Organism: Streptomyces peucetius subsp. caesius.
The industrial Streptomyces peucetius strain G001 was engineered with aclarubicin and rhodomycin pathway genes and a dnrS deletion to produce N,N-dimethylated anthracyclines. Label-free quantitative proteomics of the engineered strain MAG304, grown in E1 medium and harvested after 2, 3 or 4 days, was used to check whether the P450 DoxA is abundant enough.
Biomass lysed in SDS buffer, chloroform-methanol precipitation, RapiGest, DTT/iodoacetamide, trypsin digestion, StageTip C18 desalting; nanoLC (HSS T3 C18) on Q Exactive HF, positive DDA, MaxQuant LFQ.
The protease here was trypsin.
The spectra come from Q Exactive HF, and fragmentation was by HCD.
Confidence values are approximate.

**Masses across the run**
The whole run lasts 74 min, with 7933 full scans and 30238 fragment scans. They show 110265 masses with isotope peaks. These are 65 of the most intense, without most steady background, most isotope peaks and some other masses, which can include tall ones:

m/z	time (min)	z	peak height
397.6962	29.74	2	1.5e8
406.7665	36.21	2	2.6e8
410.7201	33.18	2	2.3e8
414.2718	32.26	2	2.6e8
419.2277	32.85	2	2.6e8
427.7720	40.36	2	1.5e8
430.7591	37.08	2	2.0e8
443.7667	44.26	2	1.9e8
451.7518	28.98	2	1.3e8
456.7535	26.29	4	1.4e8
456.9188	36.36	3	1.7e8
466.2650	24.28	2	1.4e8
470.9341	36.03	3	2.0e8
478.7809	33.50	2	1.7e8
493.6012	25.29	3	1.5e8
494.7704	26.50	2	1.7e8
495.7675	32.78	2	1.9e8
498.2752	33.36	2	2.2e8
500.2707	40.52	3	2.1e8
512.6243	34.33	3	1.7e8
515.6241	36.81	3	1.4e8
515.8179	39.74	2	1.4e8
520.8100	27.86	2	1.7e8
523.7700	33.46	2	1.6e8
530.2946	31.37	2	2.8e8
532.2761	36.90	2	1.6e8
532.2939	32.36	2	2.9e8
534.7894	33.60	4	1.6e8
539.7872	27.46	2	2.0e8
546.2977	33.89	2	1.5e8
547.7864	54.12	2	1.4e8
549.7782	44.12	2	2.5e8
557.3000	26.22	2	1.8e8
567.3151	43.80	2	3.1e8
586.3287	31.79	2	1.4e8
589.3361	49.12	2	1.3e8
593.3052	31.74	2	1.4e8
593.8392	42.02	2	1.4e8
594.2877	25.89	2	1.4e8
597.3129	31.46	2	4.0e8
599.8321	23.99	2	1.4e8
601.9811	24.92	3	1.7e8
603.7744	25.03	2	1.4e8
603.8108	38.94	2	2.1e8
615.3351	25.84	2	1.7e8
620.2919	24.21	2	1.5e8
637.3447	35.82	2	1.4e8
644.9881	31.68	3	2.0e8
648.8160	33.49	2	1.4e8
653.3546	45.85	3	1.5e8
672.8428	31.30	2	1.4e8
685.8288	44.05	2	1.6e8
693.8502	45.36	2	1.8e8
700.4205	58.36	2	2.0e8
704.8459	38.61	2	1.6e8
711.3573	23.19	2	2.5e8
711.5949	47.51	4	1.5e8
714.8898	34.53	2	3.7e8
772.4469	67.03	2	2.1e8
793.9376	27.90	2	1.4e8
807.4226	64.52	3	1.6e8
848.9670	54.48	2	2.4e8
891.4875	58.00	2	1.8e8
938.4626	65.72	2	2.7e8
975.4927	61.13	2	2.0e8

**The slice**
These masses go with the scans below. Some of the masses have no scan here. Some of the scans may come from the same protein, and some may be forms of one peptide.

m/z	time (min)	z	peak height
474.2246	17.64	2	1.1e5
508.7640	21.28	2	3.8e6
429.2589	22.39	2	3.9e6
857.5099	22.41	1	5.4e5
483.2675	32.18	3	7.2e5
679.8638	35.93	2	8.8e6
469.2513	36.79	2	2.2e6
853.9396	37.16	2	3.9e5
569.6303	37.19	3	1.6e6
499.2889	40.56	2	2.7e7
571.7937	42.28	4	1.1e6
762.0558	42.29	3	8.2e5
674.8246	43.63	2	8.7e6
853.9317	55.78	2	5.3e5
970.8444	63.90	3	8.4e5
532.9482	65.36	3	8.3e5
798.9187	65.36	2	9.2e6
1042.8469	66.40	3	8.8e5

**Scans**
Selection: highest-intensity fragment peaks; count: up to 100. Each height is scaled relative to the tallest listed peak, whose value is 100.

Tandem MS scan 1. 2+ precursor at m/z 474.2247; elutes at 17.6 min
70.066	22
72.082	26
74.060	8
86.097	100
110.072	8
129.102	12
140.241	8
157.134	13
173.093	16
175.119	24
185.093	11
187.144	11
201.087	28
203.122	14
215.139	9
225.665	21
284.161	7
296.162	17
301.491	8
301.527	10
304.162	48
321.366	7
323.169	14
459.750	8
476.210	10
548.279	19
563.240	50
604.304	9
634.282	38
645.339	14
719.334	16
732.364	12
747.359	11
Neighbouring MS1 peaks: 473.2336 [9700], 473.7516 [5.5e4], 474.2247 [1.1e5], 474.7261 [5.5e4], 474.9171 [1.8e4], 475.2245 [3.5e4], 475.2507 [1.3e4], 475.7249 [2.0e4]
Peak labels:
86.097 → Imm-L/I
173.093 → a2
175.119 → y1
201.087 → b2
296.162 → b3-H2O
304.162 → y2
476.210 → y4
563.240 → y5
634.282 → y6
747.359 → y7
What it could be:
#1 EALASGDER, probability 0.99
Source protein: DUF3043 domain-containing protein (OGH68_09525, A0ABY6I6W0)

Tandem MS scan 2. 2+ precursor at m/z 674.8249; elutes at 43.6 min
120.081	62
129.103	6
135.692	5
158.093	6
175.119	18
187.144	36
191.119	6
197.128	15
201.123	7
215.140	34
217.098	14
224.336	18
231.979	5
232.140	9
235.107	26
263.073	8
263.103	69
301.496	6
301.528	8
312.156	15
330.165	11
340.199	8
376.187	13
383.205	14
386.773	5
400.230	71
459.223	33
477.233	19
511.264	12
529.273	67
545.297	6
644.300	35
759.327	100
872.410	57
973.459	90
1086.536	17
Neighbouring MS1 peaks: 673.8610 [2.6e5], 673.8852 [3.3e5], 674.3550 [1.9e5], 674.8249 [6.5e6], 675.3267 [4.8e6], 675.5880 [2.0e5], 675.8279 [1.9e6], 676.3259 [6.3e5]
Peak labels:
120.081 → Imm-F
158.093 → y1-NH3
175.119 → y1
187.144 → IT-CO internal
197.128 → IT-H2O internal
215.140 → IT internal
232.140 → y2
235.107 → a2
263.103 → b2
312.156 → DIT-H2O internal
330.165 → DIT internal
376.187 → b3
383.205 → y4-NH3
400.230 → y4
459.223 → b4-H2O
477.233 → b4
511.264 → y5-H2O
529.273 → y5
644.300 → y6
759.327 → y7
872.410 → y8
973.459 → y9
1086.536 → y10
What it could be:
#1 FDITIDDEPAGR, probability 0.99

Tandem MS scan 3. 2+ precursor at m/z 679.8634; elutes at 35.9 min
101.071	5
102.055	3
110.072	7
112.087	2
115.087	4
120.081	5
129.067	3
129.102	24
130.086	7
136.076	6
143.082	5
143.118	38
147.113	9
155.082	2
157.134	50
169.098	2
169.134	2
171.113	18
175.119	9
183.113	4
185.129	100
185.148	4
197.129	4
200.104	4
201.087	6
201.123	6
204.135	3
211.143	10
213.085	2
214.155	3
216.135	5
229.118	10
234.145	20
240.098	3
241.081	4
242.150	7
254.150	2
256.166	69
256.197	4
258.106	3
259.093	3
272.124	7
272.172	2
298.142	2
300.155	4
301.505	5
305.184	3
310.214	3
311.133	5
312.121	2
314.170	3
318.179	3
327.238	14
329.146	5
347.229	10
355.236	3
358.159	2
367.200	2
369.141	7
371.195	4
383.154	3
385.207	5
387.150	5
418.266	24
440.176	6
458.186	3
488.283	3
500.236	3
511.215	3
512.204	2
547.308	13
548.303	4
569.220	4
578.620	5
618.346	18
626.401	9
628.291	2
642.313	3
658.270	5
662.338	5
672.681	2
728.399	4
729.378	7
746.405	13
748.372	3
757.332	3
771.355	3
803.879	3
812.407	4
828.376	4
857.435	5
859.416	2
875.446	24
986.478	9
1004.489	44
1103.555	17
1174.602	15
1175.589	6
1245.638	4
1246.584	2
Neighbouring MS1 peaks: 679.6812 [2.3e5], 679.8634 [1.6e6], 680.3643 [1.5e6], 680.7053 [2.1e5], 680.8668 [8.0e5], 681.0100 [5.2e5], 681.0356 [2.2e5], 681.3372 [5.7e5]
Peak labels:
101.071 → Imm-Q
102.055 → Imm-E
115.087 → AA-CO internal
129.102 → y1-H2O
130.086 → y1-NH3
143.082 → AA internal
143.118 → AV-CO internal
147.113 → y1
157.134 → a2
171.113 → AV internal
183.113 → LS-H2O internal
185.129 → b2
200.104 → QA internal
201.087 → AE internal
201.123 → LS internal
216.135 → y2-H2O
229.118 → VE internal
234.145 → y2
240.098 → EQ-H2O internal
241.081 → EE-H2O internal
242.150 → AAV internal
256.166 → b3
258.106 → EQ internal
259.093 → EE internal
272.124 → AEA internal
300.155 → AVE internal
311.133 → EQA-H2O internal
314.170 → EAL internal
327.238 → a4
329.146 → EQA internal
347.229 → y3
355.236 → b4
358.159 → VEE internal
369.141 → EEQ-H2O internal
371.195 → AAVE internal
385.207 → AEAL internal
387.150 → EEQ internal
418.266 → y4
458.186 → EEQA internal
547.308 → y5
618.346 → y6
728.399 → y7-H2O
729.378 → y7-NH3
746.405 → y7
857.435 → y8-H2O
875.446 → y8
986.478 → y9-H2O
1004.489 → y9
1103.555 → y10
1174.602 → y11
1245.638 → y12
What it could be:
#1 LAAVEEQAEALSK, probability 0.99
Source protein: Response regulator (OGH68_27200, A0ABY6ICQ3)

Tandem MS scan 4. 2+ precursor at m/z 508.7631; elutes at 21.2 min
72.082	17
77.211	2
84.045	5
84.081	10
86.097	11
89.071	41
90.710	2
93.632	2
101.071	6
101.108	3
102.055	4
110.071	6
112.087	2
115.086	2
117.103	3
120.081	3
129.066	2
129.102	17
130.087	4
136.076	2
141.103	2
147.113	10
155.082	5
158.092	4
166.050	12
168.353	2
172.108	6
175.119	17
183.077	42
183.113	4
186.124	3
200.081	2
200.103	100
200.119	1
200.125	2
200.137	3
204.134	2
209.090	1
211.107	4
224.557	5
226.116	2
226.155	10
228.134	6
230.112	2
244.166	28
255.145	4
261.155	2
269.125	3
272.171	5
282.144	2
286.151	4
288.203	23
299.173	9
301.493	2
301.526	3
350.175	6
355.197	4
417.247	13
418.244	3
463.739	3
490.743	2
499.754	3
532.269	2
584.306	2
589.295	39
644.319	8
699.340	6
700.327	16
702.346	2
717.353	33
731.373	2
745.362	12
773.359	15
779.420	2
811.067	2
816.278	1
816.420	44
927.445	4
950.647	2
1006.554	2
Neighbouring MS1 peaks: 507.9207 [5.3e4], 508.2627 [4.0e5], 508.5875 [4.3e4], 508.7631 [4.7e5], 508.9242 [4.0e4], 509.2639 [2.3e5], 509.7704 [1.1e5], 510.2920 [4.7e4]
Peak labels:
72.082 → Imm-V
84.045 → Imm-E-H2O
86.097 → Imm-L/I
101.071 → Imm-Q
102.055 → Imm-E
112.087 → Imm-R-NH3
158.092 → y1-NH3
172.108 → a2
175.119 → y1
183.077 → b2-NH3
200.103 → b2
228.134 → QV internal
282.144 → b3-NH3
288.203 → y2
299.173 → b3
350.175 → y6-H2O²⁺
417.247 → y3
463.739 → y8-H2O²⁺
499.754 → precursor-NH3²⁺
532.269 → y4
589.295 → y5
699.340 → y6-H2O
700.327 → y6-NH3
717.353 → y6
816.420 → y7
927.445 → y8-NH3
What it could be:
#1 AQVQGDELR at M+1, probability 0.90

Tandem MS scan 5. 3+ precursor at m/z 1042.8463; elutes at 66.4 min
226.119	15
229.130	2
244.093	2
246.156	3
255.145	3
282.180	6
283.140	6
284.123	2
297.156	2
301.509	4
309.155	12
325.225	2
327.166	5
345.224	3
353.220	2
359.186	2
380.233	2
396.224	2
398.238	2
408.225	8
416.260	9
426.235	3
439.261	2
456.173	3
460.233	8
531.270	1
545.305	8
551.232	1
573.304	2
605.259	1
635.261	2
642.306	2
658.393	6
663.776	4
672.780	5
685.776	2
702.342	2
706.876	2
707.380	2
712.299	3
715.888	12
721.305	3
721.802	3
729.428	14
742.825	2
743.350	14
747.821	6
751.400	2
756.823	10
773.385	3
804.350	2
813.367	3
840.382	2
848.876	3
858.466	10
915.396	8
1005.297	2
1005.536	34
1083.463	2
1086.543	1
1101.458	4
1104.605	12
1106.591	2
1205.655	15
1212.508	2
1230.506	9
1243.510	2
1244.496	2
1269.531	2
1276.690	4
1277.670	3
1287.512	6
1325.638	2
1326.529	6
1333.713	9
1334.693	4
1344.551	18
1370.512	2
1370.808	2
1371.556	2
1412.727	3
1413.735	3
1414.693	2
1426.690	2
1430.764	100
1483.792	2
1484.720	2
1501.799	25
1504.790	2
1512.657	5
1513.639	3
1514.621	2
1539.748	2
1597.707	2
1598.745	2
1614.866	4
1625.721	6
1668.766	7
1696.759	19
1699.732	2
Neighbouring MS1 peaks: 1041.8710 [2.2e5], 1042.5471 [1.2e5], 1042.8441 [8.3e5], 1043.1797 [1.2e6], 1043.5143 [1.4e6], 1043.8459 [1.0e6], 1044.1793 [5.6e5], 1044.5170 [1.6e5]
Peak labels:
226.119 → GPA internal
229.130 → y2-NH3
244.093 → ADG internal
246.156 → y2
282.180 → PAL internal
283.140 → GGPA internal
284.123 → PAD internal
297.156 → APGA internal
327.166 → PGAT internal
345.224 → y3
353.220 → PALA internal
359.186 → AMR internal
416.260 → y4
426.235 → PGATV internal
456.173 → PADGD internal
460.233 → b4
545.305 → y5
551.232 → b11²⁺
573.304 → PGATVF internal
635.261 → b13-H2O²⁺
658.393 → y6
663.776 → b14-H2O²⁺
672.780 → b14²⁺
706.876 → y14-H2O²⁺
707.380 → y14-NH3²⁺
712.299 → b15-H2O²⁺
715.888 → y14²⁺
721.305 → b15²⁺
721.802 → b15²⁺ iso1
729.428 → y7
743.350 → b7
747.821 → b16-H2O²⁺
751.400 → y15²⁺
756.823 → b16²⁺
804.350 → b17-H2O²⁺
813.367 → b17²⁺
840.382 → b18-NH3²⁺
848.876 → b18²⁺
858.466 → y8
915.396 → b9
1005.536 → y9
1083.463 → b11-H2O
1101.458 → b11
1104.605 → y10
1205.655 → y11
1212.508 → b12-H2O
1230.506 → b12
1269.531 → b13-H2O
1276.690 → y12
1287.512 → b13
1325.638 → y28-NH3²⁺
1326.529 → b14-H2O
1333.713 → y13
1344.551 → b14
1413.735 → y14-NH3
1430.764 → y14
1483.792 → y15-H2O
1501.799 → y15
1512.657 → b16
1614.866 → y16
1625.721 → b17
1668.766 → a18
1696.759 → b18
What it could be:
#1 TAMRPADGDEGEGGPALAPGATVFEAIEAVAR, probability 0.99

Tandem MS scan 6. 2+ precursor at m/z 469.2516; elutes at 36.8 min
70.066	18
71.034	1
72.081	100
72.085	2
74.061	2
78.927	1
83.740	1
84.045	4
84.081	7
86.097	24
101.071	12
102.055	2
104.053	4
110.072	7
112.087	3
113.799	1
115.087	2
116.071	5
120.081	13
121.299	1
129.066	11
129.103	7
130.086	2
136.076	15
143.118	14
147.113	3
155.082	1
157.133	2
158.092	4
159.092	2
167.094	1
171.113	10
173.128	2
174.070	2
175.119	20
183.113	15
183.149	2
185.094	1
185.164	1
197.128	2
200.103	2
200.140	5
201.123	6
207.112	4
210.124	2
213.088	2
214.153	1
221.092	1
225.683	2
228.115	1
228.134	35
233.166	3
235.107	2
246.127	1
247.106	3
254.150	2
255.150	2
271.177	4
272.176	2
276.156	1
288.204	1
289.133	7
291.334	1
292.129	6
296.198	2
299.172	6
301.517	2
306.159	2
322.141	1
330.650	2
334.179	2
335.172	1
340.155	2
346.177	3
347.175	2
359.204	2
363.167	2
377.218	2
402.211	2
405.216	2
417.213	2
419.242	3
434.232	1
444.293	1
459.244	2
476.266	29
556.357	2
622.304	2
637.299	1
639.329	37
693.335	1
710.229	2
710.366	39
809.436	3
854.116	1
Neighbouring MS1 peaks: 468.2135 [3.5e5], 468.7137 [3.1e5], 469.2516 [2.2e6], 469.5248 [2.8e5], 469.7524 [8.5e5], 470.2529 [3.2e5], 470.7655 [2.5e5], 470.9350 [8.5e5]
Peak labels:
72.081 → Imm-V
86.097 → Imm-L/I
101.071 → a2
104.053 → Imm-M
112.087 → Imm-R-NH3
129.066 → b2
136.076 → Imm-Y
143.118 → AV-CO internal
158.092 → y1-NH3
171.113 → AV internal
175.119 → y1
200.140 → a3
207.112 → AY-CO internal
210.124 → b3-H2O
221.092 → YG internal
228.134 → b3
235.107 → AY internal
271.177 → a4
289.133 → y2-NH3
292.129 → AYG internal
299.172 → b4
306.159 → y2
334.179 → VAY internal
347.175 → y6-NH3²⁺
405.216 → AVAY internal
419.242 → y3
459.244 → y4-NH3
476.266 → y4
622.304 → y5-NH3
639.329 → y5
693.335 → y6-NH3
710.366 → y6
809.436 → y7
What it could be:
#1 GAVAYGLMR, probability 0.99
Source protein: DUF3043 domain-containing protein (OGH68_09525, A0ABY6I6W0)

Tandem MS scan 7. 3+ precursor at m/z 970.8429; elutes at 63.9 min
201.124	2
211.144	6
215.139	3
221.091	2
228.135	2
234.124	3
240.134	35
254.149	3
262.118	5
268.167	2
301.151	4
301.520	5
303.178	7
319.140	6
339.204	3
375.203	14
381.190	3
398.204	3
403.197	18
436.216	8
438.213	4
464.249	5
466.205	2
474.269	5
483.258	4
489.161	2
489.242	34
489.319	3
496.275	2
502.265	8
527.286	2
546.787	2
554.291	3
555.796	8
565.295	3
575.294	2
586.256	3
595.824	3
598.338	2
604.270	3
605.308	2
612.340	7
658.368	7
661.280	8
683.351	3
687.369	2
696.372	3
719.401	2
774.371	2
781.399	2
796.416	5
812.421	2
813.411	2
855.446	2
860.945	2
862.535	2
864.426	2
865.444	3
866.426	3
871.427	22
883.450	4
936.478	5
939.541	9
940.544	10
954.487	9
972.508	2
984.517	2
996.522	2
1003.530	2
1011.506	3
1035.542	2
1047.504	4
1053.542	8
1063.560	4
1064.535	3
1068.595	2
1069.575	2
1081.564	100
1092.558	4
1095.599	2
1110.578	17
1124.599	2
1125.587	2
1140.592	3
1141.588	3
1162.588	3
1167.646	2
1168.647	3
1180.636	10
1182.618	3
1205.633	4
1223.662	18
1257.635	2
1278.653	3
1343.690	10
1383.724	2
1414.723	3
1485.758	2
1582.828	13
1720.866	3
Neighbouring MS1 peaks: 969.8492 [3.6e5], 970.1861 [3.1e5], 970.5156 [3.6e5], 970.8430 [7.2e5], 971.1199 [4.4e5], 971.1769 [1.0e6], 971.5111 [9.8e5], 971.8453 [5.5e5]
Peak labels:
398.204 → b7-NH3²⁺
554.291 → b10-H2O²⁺
605.308 → b11-NH3²⁺
658.368 → y6
812.421 → b7
865.444 → b8-H2O
866.426 → b8-NH3
871.427 → b16²⁺
883.450 → b8
939.541 → y9
940.544 → y9 iso1
1068.595 → y10
1125.587 → b10
1167.646 → y11
1168.647 → y11 iso1
What it could be:
#1 QALDRDLAQ[Deamidated]LTAESEVVEPALPPAFAR at M+2, probability 0.45
#2 QALDRDLAQLTAESEVVEPALPPAFAR at M+3, probability 0.20
A deamidated peptide is hard to tell from a heavier isotope of the unmodified one.

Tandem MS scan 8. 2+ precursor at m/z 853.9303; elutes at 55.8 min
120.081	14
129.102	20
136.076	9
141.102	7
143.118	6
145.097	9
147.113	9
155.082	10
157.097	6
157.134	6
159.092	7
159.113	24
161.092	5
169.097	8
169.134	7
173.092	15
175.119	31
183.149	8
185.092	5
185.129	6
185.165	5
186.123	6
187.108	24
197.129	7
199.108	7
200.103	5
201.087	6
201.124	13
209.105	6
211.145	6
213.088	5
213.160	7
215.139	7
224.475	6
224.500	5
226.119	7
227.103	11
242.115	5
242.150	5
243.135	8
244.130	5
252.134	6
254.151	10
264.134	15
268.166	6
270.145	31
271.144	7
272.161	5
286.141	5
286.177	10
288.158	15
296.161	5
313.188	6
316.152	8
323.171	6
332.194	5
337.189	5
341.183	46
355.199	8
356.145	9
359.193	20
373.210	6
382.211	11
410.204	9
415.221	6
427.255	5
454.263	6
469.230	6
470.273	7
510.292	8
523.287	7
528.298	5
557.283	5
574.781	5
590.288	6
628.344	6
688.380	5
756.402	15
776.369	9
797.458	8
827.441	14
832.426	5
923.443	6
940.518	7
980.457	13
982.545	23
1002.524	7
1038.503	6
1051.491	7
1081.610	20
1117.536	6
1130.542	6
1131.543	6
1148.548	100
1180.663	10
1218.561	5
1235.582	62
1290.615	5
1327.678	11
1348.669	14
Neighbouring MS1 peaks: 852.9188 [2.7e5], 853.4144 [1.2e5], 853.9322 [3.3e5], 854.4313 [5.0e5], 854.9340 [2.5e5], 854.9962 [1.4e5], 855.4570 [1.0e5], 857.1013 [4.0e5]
Peak labels:
120.081 → Imm-F
145.097 → TA-CO internal
155.082 → TA-H2O internal
157.097 → SP-CO internal
157.134 → AL-CO internal
159.092 → Imm-W
159.113 → a2
169.097 → b2-H2O
173.092 → TA internal
175.119 → y1
185.092 → SP internal
185.129 → AL internal
187.108 → b2
200.103 → QA internal
201.087 → AE internal
201.124 → VT internal
226.119 → PAG internal
254.151 → VTA-H2O internal
268.166 → TAL-H2O internal
270.145 → b3-H2O
272.161 → VTA internal
286.177 → TAL internal
288.158 → b3
341.183 → b4-H2O
359.193 → b4
373.210 → TALS internal
454.263 → b5-H2O
574.781 → y10²⁺
590.288 → y5
776.369 → y6
923.443 → y7
980.457 → y8
1051.491 → y9
1130.542 → y10-H2O
1131.543 → y10-H2O iso1
1148.548 → y10
1218.561 → y11-NH3
1235.582 → y11
1348.669 → y12
What it could be:
#1 SVTALSPAGFWSQAER, probability 0.99

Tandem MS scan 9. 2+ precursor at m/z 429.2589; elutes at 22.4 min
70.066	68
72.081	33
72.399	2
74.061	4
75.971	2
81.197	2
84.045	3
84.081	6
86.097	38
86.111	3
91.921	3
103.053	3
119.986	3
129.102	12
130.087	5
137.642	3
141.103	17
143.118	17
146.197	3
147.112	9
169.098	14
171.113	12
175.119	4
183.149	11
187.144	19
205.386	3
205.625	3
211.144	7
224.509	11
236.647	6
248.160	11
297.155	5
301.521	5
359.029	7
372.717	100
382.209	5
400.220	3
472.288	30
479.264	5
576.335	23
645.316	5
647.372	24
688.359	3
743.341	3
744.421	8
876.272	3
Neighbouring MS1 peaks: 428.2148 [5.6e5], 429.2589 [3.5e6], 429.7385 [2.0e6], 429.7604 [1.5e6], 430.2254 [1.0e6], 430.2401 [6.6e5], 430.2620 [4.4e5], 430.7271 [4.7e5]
Peak labels:
70.066 → Imm-P
72.081 → Imm-V
74.061 → Imm-T
84.081 → Imm-K-NH3
86.097 → Imm-L/I
129.102 → y1-H2O
130.087 → y1-NH3
141.103 → PA-CO internal
147.112 → y1
169.098 → PA internal
183.149 → a2
211.144 → b2
248.160 → y2
297.155 → PAGA internal
372.717 → y8²⁺
576.335 → y6
647.372 → y7
744.421 → y8
What it could be:
#1 LPAGATVTK, probability 0.99

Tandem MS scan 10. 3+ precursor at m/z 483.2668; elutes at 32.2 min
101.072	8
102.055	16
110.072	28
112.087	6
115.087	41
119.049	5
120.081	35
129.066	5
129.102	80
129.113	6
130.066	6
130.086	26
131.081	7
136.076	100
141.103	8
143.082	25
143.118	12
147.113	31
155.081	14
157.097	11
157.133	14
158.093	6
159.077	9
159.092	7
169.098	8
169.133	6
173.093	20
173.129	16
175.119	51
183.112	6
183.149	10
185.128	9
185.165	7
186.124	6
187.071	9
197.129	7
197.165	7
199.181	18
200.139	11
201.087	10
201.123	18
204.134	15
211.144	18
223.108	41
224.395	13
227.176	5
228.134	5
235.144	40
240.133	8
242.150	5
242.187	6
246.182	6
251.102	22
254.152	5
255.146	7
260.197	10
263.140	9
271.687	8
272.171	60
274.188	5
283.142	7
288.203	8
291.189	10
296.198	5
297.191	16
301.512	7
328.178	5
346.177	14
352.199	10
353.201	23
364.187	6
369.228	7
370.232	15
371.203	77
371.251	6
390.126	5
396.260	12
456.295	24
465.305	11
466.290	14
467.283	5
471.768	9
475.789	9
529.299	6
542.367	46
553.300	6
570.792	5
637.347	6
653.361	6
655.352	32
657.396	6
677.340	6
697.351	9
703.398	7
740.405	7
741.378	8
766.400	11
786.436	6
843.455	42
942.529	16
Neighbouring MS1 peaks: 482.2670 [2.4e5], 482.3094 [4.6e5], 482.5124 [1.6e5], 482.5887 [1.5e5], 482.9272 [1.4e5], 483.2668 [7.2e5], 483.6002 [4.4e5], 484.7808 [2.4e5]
Peak labels:
102.055 → Imm-E
115.087 → a2
129.102 → y1-H2O
130.086 → y1-NH3
136.076 → Imm-Y
143.082 → b2
147.113 → y1
246.182 → y2
271.687 → y5²⁺
297.191 → PAK internal
346.177 → LSY-H2O internal
364.187 → LSY internal
396.260 → PAKV internal
471.768 → y9²⁺
542.367 → y5
553.300 → y10²⁺
653.361 → y12²⁺
657.396 → y6
786.436 → y7
843.455 → y8
942.529 → y9
What it could be:
#1 AALSYVGEDPAKVK, probability 0.99

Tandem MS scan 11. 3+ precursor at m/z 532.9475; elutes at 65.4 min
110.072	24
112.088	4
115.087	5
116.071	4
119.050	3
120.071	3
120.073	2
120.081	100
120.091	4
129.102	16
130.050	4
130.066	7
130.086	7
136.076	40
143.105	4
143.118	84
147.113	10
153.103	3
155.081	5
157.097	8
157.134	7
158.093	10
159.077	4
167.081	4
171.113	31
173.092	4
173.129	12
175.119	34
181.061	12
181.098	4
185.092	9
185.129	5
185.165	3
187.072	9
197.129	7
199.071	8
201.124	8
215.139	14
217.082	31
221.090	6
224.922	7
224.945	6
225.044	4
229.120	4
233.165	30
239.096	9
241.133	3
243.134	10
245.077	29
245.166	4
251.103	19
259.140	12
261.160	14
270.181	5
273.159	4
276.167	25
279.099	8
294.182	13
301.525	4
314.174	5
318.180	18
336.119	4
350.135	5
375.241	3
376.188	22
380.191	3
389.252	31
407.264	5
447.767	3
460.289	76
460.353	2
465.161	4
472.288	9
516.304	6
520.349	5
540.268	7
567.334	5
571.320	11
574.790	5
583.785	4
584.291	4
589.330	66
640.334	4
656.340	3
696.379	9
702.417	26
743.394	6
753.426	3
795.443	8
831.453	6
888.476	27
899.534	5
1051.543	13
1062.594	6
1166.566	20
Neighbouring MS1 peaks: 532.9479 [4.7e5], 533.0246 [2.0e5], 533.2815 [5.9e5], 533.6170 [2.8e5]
Peak labels:
112.088 → Imm-R-NH3
120.081 → Imm-F
136.076 → Imm-Y
143.118 → a2
153.103 → b2-H2O
157.134 → AL-CO internal
158.093 → y1-NH3
159.077 → GE-CO internal
171.113 → b2
175.119 → y1
185.129 → AL internal
187.072 → GE internal
197.129 → LT-H2O internal
201.124 → LD-CO internal
215.139 → LT internal
221.090 → YG internal
229.120 → LD internal
233.165 → IF-CO internal
243.134 → EL internal
251.103 → DY-CO internal
259.140 → y2-NH3
261.160 → IF internal
276.167 → y2
279.099 → DY internal
314.174 → LEA internal
318.180 → b3
336.119 → DYG internal
350.135 → YGE internal
376.188 → FLD internal
389.252 → y3
460.289 → y4
465.161 → DYGE internal
571.320 → y5-H2O
574.790 → y10-H2O²⁺
583.785 → y10²⁺
584.291 → y10²⁺ iso1
589.330 → y5
640.334 → y11²⁺
702.417 → y6
831.453 → y7
888.476 → y8
1051.543 → y9
1166.566 → y10
What it could be:
#1 GIFLDYGELEALTR, probability 0.99

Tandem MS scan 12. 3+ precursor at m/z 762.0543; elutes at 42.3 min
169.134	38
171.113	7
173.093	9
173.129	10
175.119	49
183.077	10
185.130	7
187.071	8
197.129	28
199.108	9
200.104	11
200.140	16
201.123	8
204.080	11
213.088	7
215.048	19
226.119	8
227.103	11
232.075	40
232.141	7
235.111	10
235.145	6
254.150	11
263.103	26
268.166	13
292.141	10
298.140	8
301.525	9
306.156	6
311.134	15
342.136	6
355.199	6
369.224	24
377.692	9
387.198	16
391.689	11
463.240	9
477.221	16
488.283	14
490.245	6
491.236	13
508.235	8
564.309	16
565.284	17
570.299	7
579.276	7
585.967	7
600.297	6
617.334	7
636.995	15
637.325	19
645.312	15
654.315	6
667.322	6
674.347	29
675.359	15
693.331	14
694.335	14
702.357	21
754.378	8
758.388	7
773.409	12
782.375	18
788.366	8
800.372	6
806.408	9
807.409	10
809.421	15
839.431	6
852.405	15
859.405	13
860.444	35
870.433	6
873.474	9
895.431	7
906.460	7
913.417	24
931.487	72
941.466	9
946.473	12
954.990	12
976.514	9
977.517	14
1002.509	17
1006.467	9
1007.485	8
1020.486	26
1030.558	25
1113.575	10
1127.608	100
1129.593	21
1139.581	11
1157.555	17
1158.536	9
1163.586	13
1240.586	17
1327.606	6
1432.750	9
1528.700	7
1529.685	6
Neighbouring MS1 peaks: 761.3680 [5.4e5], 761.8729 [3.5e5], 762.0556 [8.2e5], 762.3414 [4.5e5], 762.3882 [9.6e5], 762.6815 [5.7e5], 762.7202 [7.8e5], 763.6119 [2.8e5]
Peak labels:
175.119 → y1
226.119 → GAP internal
235.111 → a2
263.103 → b2
268.166 → LPG internal
292.141 → PGH internal
306.156 → PAH internal
355.199 → PVAS internal
477.221 → PGHGGA internal
488.283 → y4
564.309 → y11²⁺
579.276 → b12²⁺
600.297 → y5-NH3
617.334 → y5
636.995 → y20³⁺
637.325 → y20³⁺ iso1
667.322 → b6
674.347 → y6
773.409 → y7
809.421 → y17²⁺
852.405 → b9
860.444 → y8
906.460 → y19²⁺
931.487 → y9
946.473 → b20-H2O²⁺
954.990 → y20²⁺
1020.486 → b11
1030.558 → y10
1127.608 → y11
1157.555 → b12
1432.750 → y14
What it could be:
#1 FDLPGHGGAPAHPVASVGELAER, probability 0.99

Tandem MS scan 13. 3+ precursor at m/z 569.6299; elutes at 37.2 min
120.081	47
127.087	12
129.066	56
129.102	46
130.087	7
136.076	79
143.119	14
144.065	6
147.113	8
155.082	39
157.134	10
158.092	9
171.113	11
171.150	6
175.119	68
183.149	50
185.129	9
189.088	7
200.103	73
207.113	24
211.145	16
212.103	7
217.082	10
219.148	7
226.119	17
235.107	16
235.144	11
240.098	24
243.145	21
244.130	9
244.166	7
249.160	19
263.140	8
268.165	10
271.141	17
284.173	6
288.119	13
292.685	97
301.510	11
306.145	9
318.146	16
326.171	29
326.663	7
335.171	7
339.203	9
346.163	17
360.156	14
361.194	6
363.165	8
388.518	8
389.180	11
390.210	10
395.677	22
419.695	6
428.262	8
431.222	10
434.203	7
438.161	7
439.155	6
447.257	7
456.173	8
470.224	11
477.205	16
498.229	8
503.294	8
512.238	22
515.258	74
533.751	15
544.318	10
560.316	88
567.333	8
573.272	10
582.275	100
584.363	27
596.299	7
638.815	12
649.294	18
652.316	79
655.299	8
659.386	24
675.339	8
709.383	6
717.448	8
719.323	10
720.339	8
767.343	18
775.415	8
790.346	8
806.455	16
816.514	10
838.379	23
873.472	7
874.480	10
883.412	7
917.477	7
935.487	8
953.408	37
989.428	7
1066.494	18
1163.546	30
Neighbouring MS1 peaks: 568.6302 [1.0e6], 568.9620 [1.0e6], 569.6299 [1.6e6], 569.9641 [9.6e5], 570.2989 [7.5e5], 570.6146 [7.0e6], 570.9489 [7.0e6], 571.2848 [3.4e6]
Peak labels:
120.081 → Imm-F
158.092 → y1-NH3
175.119 → y1
243.145 → y4-H2O²⁺
390.210 → y3
470.224 → b4-H2O
503.294 → y4
560.316 → y5
655.299 → b6-H2O
659.386 → y6
806.455 → y7
883.412 → b8-H2O
917.477 → y8-H2O
935.487 → y8
What it could be:
#1 ETKEQGVEFVGINTR, probability 0.99
Looks chimeric with: AGAAYLPLDADHPQDR/3 at m/z 570.61, with b2 129.066, b3 200.103, b4 271.141, b5 434.203, y4 515.258, y5 652.316, y6 767.343, y7 838.379, y8 953.408, y9 1066.494, y10 1163.546

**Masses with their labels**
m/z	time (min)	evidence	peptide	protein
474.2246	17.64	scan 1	EALASGDER	DUF3043 domain-containing protein (A0ABY6I6W0)
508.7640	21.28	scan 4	AQVQGDELR at M+1	-
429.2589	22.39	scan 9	LPAGATVTK	-
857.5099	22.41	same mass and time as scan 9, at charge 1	LPAGATVTK	-
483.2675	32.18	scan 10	AALSYVGEDPAKVK	-
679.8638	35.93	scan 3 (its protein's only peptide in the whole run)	LAAVEEQAEALSK	Response regulator (A0ABY6ICQ3) (rests on one peptide)
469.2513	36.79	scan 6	GAVAYGLMR	DUF3043 domain-containing protein (A0ABY6I6W0)
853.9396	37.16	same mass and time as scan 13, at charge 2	ETKEQGVEFVGINTR	-
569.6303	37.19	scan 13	ETKEQGVEFVGINTR	-
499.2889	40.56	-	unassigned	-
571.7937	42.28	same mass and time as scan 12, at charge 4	FDLPGHGGAPAHPVASVGELAER	-
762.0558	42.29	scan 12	FDLPGHGGAPAHPVASVGELAER	-
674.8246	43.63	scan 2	FDITIDDEPAGR	-
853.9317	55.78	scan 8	SVTALSPAGFWSQAER	-
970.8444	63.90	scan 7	QALDRDLAQ[Deamidated]LTAESEVVEPALPPAFAR at M+2 (only a guess)	-
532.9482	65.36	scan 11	GIFLDYGELEALTR	-
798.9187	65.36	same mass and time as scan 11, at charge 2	GIFLDYGELEALTR	-
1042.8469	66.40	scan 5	TAMRPADGDEGEGGPALAPGATVFEAIEAVAR	-

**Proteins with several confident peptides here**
- Scans 1 and 6: 2 peptides of DUF3043 domain-containing protein (OGH68_09525, A0ABY6I6W0). These scans cover residues 76-84 and 171-179 of its 199 residues.